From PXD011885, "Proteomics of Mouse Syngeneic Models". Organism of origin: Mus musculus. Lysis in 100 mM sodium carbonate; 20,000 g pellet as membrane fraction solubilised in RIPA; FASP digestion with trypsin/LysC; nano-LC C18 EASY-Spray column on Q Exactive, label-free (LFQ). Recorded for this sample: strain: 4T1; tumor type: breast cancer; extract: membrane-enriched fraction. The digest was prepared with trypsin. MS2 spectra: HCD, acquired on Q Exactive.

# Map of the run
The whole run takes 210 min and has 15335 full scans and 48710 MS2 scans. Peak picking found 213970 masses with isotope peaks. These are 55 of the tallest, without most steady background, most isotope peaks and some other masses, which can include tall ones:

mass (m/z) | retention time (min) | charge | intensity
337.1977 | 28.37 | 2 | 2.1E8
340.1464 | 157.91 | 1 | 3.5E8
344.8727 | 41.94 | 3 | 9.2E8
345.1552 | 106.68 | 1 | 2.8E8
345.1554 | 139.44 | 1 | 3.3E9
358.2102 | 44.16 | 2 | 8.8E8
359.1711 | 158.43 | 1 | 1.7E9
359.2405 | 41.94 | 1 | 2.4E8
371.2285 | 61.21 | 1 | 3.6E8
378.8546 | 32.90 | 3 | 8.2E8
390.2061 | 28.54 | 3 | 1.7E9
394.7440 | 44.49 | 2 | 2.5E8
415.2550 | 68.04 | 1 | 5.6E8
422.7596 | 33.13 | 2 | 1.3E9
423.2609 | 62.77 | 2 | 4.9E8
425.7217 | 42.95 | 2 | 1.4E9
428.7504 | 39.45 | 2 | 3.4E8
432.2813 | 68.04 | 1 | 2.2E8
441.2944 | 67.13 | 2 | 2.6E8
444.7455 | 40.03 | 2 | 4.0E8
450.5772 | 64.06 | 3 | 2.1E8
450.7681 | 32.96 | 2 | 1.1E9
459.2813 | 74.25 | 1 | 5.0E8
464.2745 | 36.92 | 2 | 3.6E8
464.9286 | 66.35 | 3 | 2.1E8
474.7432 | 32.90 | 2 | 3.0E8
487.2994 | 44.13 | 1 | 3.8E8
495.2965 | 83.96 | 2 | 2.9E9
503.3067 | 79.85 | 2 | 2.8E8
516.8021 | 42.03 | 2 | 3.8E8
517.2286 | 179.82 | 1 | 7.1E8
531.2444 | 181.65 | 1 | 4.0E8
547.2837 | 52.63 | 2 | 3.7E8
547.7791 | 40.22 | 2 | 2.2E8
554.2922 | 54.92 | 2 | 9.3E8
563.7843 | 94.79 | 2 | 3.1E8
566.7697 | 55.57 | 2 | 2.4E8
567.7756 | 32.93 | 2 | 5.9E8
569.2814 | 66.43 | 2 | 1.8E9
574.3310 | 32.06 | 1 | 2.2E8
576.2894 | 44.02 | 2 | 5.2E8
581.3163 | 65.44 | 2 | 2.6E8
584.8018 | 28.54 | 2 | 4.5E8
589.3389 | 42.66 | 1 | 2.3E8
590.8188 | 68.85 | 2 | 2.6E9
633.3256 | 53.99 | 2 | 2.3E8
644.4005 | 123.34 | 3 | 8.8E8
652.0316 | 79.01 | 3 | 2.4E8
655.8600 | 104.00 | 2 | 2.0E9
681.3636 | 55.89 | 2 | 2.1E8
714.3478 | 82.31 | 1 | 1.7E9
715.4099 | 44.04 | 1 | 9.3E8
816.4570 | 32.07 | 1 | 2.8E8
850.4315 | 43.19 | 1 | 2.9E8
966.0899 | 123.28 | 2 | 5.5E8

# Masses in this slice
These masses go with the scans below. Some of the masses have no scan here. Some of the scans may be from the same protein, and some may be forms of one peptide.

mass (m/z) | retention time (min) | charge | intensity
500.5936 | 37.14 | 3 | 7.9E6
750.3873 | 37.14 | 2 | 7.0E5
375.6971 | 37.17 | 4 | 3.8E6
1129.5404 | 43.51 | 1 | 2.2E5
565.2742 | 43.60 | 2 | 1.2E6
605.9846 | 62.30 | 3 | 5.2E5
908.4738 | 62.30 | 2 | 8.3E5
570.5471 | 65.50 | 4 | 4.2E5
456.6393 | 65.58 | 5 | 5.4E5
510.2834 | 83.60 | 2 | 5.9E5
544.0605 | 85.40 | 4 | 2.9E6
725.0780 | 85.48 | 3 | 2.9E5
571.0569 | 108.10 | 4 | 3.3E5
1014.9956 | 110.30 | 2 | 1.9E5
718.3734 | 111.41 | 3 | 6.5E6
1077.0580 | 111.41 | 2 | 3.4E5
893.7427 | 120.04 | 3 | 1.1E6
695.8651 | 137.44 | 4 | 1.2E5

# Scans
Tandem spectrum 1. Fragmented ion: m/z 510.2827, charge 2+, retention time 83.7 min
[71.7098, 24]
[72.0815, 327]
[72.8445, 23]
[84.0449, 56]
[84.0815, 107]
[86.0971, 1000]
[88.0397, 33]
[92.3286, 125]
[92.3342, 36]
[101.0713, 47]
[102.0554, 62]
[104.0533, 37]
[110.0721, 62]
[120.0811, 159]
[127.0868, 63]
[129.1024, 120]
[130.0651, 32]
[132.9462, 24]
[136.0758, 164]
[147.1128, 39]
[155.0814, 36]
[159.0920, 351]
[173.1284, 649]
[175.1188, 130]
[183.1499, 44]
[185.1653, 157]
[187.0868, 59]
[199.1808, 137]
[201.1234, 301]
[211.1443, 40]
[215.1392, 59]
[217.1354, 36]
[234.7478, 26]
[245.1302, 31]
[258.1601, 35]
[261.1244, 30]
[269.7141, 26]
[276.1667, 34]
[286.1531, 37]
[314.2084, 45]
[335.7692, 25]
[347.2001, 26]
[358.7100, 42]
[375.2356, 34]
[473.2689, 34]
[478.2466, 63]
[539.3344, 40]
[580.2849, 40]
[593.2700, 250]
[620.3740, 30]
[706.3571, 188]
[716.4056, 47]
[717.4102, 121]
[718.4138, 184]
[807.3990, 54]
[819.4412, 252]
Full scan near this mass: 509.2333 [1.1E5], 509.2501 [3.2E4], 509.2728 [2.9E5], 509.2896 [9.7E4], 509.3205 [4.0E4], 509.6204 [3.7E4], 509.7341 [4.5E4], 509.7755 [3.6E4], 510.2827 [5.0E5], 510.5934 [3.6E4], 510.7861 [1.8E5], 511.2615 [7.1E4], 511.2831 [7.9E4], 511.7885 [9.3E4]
Rank 1: SILLDMATR (almost certain, 99%)
From: PH-interacting protein (Phip, Q8VDD9)
Ion assignments: 86.0971 = immonium L/I, 88.0397 = immonium D, 104.0533 = immonium M, 173.1284 = a2, 175.1188 = y1, 201.1234 = b2, 258.1601 = y2-18, 276.1667 = y2, 314.2084 = b3, 347.2001 = y3, 478.2466 = y4, 593.2700 = y5, 706.3571 = y6, 819.4412 = y7

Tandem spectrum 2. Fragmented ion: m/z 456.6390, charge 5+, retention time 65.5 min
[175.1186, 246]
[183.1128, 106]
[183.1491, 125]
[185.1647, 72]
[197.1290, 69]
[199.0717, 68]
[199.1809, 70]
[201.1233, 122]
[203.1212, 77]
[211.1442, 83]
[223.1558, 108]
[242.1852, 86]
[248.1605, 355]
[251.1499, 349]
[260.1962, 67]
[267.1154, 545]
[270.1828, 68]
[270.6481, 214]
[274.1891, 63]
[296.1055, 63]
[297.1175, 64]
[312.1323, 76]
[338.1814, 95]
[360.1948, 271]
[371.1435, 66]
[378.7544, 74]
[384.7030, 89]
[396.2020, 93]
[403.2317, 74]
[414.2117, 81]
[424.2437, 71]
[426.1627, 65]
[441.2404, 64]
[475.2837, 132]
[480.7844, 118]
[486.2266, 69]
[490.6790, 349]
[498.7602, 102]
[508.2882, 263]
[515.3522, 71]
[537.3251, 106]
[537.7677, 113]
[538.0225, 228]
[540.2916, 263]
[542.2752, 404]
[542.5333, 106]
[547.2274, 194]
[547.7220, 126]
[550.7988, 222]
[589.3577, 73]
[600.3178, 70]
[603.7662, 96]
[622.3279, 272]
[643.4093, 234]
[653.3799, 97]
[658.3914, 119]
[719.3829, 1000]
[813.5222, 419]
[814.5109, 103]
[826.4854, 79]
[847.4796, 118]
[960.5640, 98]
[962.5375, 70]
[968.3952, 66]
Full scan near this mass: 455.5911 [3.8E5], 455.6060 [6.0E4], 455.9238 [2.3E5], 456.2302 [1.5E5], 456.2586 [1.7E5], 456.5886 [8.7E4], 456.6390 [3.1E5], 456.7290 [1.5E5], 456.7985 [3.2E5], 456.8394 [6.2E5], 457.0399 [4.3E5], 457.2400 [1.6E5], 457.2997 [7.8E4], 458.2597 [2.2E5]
Rank 1: IC[Carbamidomethyl]EHGTHEELLLKPNGLYR (almost certain, 99%)
From: ATP-binding cassette sub-family B member 10, mitochondrial (Abcb10, Q9JI39)
Ion assignments: 175.1186 = y1, 338.1814 = y2, 360.1948 = y6(2+), 424.2437 = y7(2+), 480.7844 = y8(2+), 508.2882 = y4, 537.3251 = y9(2+), 547.2274 = b9(2+), 603.7662 = b10(2+), 622.3279 = y5, 658.3914 = y11(2+), 719.3829 = y6, 847.4796 = y7, 960.5640 = y8
Likely also present: VGLQVVAVK (2+), giving 270.1828 = b3, 515.3522 = y5, 643.4093 = y6, 813.5222 = y8

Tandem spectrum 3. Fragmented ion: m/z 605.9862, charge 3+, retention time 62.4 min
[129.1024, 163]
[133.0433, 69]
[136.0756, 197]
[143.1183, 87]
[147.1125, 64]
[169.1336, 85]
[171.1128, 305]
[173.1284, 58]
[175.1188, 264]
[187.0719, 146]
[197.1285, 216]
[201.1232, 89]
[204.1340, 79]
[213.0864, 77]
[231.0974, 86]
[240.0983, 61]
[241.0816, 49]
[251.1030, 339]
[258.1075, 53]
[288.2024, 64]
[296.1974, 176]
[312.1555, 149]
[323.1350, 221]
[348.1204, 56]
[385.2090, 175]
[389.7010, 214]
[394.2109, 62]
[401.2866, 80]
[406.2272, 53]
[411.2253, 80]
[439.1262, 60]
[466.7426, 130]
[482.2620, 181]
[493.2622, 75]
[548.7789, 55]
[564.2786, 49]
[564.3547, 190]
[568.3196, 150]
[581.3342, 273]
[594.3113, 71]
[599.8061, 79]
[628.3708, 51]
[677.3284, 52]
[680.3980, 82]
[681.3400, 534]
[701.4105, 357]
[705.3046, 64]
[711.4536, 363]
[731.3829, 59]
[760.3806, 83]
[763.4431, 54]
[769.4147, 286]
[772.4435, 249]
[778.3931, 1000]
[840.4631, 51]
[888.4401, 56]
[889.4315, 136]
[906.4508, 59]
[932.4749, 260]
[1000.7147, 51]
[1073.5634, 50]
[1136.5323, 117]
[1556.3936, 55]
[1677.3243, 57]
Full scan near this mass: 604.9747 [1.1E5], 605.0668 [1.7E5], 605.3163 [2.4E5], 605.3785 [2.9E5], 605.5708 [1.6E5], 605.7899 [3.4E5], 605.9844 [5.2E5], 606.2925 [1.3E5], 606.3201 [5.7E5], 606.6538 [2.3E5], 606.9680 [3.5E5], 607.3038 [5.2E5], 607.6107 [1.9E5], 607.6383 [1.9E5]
Rank 1: VAVDPVVTEQPSTSSATK (almost certain, 99%)
From: PH-interacting protein (Phip, Q8VDD9)
Ion assignments: 129.1024 = y1-18, 143.1183 = a2, 147.1125 = y1, 171.1128 = b2, 296.1974 = PVV internal, 312.1555 = VDP internal, 385.2090 = b4, 389.7010 = y8(2+), 406.2272 = y4, 411.2253 = VDPV internal, 482.2620 = b5, 493.2622 = y5, 581.3342 = b6, 594.3113 = y6, 680.3980 = b7, 681.3400 = y7, 760.3806 = y8-18, 763.4431 = b8-18, 778.3931 = y8, 888.4401 = y9-18, 889.4315 = y9-17, 906.4508 = y9, 1136.5323 = y11

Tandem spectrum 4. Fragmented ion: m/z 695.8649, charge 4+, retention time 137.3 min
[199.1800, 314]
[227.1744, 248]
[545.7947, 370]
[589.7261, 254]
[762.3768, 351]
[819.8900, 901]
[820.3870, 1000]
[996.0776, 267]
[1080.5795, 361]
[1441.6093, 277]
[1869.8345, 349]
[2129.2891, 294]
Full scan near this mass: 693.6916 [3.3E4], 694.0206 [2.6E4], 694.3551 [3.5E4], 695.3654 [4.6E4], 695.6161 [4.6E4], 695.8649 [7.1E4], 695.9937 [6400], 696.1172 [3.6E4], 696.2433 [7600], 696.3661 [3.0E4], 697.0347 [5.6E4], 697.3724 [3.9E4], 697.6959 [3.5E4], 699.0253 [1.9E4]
Rank 1: ILLLDEATSALDAENEHLVQEALDR selected as M+2 (about even, 60%)
From: ATP-binding cassette sub-family B member 10, mitochondrial (Abcb10, Q9JI39), if the peptide is right
Ion assignments: 199.1800 = a2, 227.1744 = b2, 762.3768 = y13(2+), 819.8900 = y14(2+), 820.3870 = y14(2+) iso1, 1080.5795 = y9

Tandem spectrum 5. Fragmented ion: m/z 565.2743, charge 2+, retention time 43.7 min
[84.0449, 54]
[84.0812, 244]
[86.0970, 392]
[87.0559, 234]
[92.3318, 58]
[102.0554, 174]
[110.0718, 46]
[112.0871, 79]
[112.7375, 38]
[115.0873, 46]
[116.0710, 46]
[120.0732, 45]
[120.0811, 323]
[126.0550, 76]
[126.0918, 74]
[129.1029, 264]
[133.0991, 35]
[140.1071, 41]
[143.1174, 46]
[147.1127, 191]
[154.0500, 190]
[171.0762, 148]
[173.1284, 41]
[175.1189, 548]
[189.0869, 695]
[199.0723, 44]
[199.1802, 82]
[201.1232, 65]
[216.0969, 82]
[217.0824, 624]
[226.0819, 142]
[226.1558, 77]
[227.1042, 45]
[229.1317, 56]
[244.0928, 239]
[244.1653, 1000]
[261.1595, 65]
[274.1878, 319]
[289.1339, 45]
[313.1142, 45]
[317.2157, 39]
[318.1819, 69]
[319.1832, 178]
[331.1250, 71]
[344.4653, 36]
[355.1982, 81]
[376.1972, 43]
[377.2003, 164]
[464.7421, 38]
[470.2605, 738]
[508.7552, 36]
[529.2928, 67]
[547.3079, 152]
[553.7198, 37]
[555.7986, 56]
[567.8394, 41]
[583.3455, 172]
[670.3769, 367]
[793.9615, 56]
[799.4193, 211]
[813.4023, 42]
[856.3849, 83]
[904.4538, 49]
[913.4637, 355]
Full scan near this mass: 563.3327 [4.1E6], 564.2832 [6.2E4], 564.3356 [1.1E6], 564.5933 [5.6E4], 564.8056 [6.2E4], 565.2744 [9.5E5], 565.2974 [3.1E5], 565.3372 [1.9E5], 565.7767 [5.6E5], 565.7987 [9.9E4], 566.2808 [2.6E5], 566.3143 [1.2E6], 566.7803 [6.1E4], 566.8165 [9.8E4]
Rank 1: SENESLPEPK (almost certain, 99%)
From: MICOS complex subunit Mic27 (Apool, Q78IK4)
Ion assignments: 84.0449 = immonium E-18, 84.0812 = immonium K-17, 86.0970 = immonium L/I, 87.0559 = immonium N, 102.0554 = immonium E, 129.1029 = y1-18, 147.1127 = y1, 173.1284 = SL-28 internal, 189.0869 = a2, 199.0723 = b2-18, 201.1232 = SL internal, 216.0969 = EN-28 internal, 217.0824 = b2, 226.0819 = EN-18 internal, 226.1558 = y2-18, 227.1042 = PE internal, 244.0928 = EN internal, 244.1653 = y2, 313.1142 = b3-18, 331.1250 = b3, 355.1982 = y3-18, 470.2605 = y4, 583.3455 = y5, 670.3769 = y6, 799.4193 = y7, 913.4637 = y8

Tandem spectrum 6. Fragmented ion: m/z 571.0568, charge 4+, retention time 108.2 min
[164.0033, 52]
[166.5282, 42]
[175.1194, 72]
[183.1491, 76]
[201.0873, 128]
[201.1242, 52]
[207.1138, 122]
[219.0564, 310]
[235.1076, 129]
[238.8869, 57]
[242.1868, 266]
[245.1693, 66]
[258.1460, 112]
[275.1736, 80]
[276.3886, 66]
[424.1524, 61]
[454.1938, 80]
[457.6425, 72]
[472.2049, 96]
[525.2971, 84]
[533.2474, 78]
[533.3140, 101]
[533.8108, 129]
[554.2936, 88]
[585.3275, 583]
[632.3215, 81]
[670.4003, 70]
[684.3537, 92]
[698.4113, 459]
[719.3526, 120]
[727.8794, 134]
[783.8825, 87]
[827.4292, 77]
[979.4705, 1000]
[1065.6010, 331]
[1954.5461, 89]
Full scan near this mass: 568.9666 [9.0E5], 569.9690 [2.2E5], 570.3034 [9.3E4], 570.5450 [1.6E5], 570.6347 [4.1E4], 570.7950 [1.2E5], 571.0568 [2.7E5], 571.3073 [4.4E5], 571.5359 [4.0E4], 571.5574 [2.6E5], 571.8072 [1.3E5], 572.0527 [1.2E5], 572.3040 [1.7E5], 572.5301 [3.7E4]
Rank 1: KLVEDLESFLKPYSVEEQK (almost certain, 99%)
From: Sodium/potassium-transporting ATPase subunit beta-3 (Atp1b3, P97370)
Ion assignments: 207.1138 = SF-28 internal, 235.1076 = SF internal, 242.1868 = b2, 258.1460 = y2-17, 275.1736 = y2, 533.2474 = y4, 554.2936 = y9(2+), 585.3275 = b5, 632.3215 = y5, 684.3537 = y11(2+), 698.4113 = b6, 719.3526 = y6, 727.8794 = y12(2+), 783.8825 = y13-17(2+), 979.4705 = y8

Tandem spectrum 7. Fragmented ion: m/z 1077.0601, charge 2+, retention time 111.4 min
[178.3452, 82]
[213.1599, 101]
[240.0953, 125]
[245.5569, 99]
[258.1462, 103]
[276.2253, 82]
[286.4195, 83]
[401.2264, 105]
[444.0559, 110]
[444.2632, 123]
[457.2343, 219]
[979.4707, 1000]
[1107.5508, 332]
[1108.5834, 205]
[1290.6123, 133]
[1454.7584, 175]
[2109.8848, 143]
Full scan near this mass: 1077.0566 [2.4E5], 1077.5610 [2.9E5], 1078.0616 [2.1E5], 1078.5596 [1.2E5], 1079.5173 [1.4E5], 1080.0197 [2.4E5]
Rank 1: LVEDLESFLKPYSVEEQK (highly likely, 90%)
From: Sodium/potassium-transporting ATPase subunit beta-3 (Atp1b3, P97370)
Ion assignments: 213.1599 = b2, 258.1462 = y2-17, 457.2343 = b4, 979.4707 = y8, 1107.5508 = y9, 1454.7584 = y12

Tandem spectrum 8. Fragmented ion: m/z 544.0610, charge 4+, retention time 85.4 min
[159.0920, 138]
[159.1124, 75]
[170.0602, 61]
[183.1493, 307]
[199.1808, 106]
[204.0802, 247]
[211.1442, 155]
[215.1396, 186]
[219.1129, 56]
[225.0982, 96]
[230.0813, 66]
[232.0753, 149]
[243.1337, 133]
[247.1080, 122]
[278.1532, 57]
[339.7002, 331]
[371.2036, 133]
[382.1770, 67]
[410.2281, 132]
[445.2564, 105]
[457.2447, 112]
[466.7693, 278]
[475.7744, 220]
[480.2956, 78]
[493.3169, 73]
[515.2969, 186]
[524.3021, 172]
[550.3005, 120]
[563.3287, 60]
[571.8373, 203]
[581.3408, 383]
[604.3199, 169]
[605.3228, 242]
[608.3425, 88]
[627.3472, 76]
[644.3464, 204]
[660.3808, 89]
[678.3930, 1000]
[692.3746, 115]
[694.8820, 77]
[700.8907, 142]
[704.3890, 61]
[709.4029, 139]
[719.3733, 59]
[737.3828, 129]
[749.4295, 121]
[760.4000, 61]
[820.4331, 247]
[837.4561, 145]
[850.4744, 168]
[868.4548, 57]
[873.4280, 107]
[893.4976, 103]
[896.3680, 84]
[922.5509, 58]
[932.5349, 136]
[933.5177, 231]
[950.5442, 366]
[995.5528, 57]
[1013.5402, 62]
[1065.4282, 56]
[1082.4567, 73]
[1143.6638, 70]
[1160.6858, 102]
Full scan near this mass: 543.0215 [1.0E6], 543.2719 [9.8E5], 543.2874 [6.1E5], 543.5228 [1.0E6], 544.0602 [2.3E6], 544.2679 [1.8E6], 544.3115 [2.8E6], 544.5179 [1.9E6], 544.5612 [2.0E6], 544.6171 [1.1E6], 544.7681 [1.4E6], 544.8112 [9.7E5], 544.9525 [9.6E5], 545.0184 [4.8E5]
Rank 1: QLVRPDQLPIYTAPPLHSK (almost certain, 99%)
From: MICOS complex subunit Mic27 (Apool, Q78IK4)
Ion assignments: 183.1493 = LP-28 internal, 211.1442 = LP internal, 225.0982 = HS internal, 339.7002 = y6(2+), 371.2036 = y3, 410.2281 = b7-18(2+), 445.2564 = PPLH internal, 466.7693 = b8-18(2+), 475.7744 = b8(2+), 480.2956 = b4-17, 515.2969 = b9-18(2+), 524.3021 = b9(2+), 563.3287 = y5-18, 571.8373 = b10-18(2+), 581.3408 = y5, 660.3808 = y6-18, 678.3930 = y6, 692.3746 = b6-17, 704.3890 = b12-17(2+), 709.4029 = b6, 749.4295 = y7, 820.4331 = b7-17, 837.4561 = b7, 850.4744 = y8, 893.4976 = b16-17(2+), 922.5509 = a8, 932.5349 = b8-18, 933.5177 = b8-17, 950.5442 = b8, 1013.5402 = y9, 1160.6858 = b10

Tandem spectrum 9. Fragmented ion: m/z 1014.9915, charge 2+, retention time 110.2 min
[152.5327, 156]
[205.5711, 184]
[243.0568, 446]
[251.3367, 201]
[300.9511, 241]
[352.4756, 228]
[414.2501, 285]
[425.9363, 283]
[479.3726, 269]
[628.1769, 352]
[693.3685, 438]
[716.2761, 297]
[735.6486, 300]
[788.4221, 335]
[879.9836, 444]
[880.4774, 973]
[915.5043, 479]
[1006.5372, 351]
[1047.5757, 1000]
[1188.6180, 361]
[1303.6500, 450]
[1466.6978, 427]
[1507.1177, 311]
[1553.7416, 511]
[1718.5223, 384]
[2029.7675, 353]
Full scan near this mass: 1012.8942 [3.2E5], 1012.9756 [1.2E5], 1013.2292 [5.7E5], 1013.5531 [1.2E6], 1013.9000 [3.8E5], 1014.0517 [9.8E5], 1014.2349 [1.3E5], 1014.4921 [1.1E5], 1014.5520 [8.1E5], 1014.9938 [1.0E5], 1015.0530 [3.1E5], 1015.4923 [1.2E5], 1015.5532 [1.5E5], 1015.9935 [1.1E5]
Rank 1: QSFLSYN[Deamidated]GAEQFLEPARA (highly likely, 90%)
From: ATP-binding cassette sub-family B member 10, mitochondrial (Abcb10, Q9JI39)
Ion assignments: 414.2501 = y4, 1188.6180 = y11, 1303.6500 = y12, 1466.6978 = y13, 1553.7416 = y14

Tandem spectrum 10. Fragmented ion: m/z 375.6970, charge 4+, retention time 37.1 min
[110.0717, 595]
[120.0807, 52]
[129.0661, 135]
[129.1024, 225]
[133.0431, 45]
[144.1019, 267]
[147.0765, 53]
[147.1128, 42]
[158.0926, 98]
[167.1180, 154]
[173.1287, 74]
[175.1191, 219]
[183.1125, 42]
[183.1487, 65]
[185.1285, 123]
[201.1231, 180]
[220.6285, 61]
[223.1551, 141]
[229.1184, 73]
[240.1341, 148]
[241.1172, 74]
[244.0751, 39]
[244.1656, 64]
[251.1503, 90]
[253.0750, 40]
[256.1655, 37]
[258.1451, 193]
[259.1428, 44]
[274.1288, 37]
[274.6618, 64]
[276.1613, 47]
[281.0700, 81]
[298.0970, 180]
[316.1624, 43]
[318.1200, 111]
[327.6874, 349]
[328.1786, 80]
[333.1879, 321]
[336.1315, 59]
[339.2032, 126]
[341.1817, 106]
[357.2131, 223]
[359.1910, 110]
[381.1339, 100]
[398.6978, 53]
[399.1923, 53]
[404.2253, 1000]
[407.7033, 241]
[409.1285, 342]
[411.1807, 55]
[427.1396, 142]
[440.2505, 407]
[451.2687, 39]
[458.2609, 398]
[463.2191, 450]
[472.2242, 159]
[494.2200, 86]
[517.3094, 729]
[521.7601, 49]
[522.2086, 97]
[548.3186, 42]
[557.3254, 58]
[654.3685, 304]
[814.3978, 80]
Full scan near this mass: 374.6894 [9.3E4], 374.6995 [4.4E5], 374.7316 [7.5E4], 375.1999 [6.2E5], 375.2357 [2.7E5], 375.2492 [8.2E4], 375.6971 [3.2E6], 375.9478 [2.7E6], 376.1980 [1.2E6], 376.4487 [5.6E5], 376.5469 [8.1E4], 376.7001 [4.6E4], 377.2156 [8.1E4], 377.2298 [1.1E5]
Rank 1: KEVTVEC[Carbamidomethyl]HIAGTR (almost certain, 99%)
From: Sodium/potassium-transporting ATPase subunit beta-3 (Atp1b3, P97370)
Ion assignments: 110.0717 = immonium H, 129.0661 = AG internal, 133.0431 = immonium C(cam), 158.0926 = y1-17, 173.1287 = VT-28 internal, 175.1191 = y1, 183.1125 = VT-18 internal, 185.1285 = IA internal, 201.1231 = VT internal, 220.6285 = b4-18(2+), 223.1551 = HI-28 internal, 229.1184 = EV internal, 240.1341 = b2-18, 241.1172 = b2-17, 251.1503 = HI internal, 258.1451 = b2, 259.1428 = y2-17, 298.0970 = C[Carbamidomethyl]H internal, 316.1624 = y3-17, 327.6874 = y6(2+), 333.1879 = y3, 339.2032 = b3-18, 357.2131 = b3, 398.6978 = y7-18(2+), 399.1923 = y7-17(2+), 404.2253 = y4, 407.7033 = y7(2+), 409.1285 = EC[Carbamidomethyl]H-18 internal, 411.1807 = C[Carbamidomethyl]HI internal, 427.1396 = EC[Carbamidomethyl]H internal, 440.2505 = b4-18, 458.2609 = b4, 463.2191 = y8-18(2+), 472.2242 = y8(2+), 517.3094 = y5, 521.7601 = y9(2+), 557.3254 = b5, 654.3685 = y6, 814.3978 = y7

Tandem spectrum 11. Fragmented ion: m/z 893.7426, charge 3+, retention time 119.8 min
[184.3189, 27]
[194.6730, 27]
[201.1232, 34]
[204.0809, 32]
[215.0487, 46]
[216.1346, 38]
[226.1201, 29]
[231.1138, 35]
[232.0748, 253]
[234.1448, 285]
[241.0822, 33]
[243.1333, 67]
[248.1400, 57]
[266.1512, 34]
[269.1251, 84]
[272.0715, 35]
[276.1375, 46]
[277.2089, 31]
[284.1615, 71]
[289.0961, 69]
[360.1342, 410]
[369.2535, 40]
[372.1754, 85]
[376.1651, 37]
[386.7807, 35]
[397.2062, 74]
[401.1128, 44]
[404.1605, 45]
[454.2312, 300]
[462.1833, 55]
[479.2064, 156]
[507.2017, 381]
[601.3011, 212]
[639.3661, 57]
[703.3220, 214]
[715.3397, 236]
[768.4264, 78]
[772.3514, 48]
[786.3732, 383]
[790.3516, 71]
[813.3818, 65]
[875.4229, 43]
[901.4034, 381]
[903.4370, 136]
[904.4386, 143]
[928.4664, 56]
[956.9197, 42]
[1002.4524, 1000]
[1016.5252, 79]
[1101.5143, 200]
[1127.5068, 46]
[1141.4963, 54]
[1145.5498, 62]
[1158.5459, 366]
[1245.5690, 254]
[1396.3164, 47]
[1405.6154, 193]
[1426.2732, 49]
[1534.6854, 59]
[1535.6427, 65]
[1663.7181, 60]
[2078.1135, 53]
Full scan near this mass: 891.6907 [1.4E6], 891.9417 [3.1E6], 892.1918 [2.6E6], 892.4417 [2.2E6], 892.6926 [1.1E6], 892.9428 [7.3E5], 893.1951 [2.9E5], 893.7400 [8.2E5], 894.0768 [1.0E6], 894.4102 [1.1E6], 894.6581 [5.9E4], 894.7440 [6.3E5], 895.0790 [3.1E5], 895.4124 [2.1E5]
Rank 1: AC[Carbamidomethyl]QFPVSLLEEC[Carbamidomethyl]SGVTDANFGYSK (almost certain, 99%)
From: Sodium/potassium-transporting ATPase subunit beta-3 (Atp1b3, P97370)
Ion assignments: 201.1232 = SL internal, 204.0809 = a2, 216.1346 = y2-18, 232.0748 = b2, 234.1448 = y2, 243.1333 = LE internal, 266.1512 = PVS-18 internal, 284.1615 = PVS internal, 289.0961 = C[Carbamidomethyl]Q internal, 360.1342 = b3, 372.1754 = LEE internal, 397.2062 = y3, 404.1605 = C[Carbamidomethyl]SGV internal, 454.2312 = y4, 479.2064 = a4, 507.2017 = b4, 601.3011 = y5, 639.3661 = PVSLLE internal, 703.3220 = b6, 715.3397 = y6, 772.3514 = b7-18, 786.3732 = y7, 790.3516 = b7, 901.4034 = y8, 903.4370 = b8, 904.4386 = b8 iso1, 1002.4524 = y9, 1016.5252 = b9, 1101.5143 = y10, 1141.4963 = y11-17, 1145.5498 = b10, 1158.5459 = y11, 1245.5690 = y12, 1405.6154 = y13, 1663.7181 = y15

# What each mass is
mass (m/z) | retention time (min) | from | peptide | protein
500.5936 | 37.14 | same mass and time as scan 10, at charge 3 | KEVTVEC[Carbamidomethyl]HIAGTR | Atp1b3
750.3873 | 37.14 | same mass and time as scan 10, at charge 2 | KEVTVEC[Carbamidomethyl]HIAGTR | Atp1b3
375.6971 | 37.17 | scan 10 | KEVTVEC[Carbamidomethyl]HIAGTR | Atp1b3
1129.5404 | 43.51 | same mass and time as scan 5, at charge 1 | SENESLPEPK | Apool
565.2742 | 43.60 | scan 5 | SENESLPEPK | Apool
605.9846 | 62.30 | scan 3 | VAVDPVVTEQPSTSSATK | Phip
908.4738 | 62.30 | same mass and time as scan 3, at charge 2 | VAVDPVVTEQPSTSSATK | Phip
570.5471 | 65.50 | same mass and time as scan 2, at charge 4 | IC[Carbamidomethyl]EHGTHEELLLKPNGLYR | Abcb10
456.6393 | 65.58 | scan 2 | IC[Carbamidomethyl]EHGTHEELLLKPNGLYR | Abcb10
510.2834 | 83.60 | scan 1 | SILLDMATR | Phip
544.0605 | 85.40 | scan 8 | QLVRPDQLPIYTAPPLHSK | Apool
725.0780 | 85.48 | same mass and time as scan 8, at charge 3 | QLVRPDQLPIYTAPPLHSK | Apool
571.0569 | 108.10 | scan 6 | KLVEDLESFLKPYSVEEQK | Atp1b3
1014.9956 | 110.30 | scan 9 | QSFLSYN[Deamidated]GAEQFLEPARA | Abcb10
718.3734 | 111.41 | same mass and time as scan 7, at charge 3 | LVEDLESFLKPYSVEEQK | Atp1b3
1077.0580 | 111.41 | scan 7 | LVEDLESFLKPYSVEEQK | Atp1b3
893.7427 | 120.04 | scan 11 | AC[Carbamidomethyl]QFPVSLLEEC[Carbamidomethyl]SGVTDANFGYSK | Atp1b3
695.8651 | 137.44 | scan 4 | ILLLDEATSALDAENEHLVQEALDR selected as M+2 (uncertain) | Abcb10, if the peptide is right

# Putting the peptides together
- Scans 1 and 3: 2 peptides of PH-interacting protein (Phip, Q8VDD9). These scans cover residues 401-409 and 1511-1528 of its 1821 residues.
- Scans 2 and 9: 2 peptides of ATP-binding cassette sub-family B member 10, mitochondrial (Abcb10, Q9JI39). These scans cover residues 674-692 and 698-715 of its 715 residues. Scan 4 may belong here too.
- Scans 5 and 8: 2 peptides of MICOS complex subunit Mic27 (Apool, Q78IK4). These scans cover residues 34-52 and 187-196 of its 265 residues.
- Scans 6, 7, 10 and 11: 4 peptides of Sodium/potassium-transporting ATPase subunit beta-3 (Atp1b3, P97370). These scans cover residues 105-123, 143-166 and 243-255 of its 278 residues.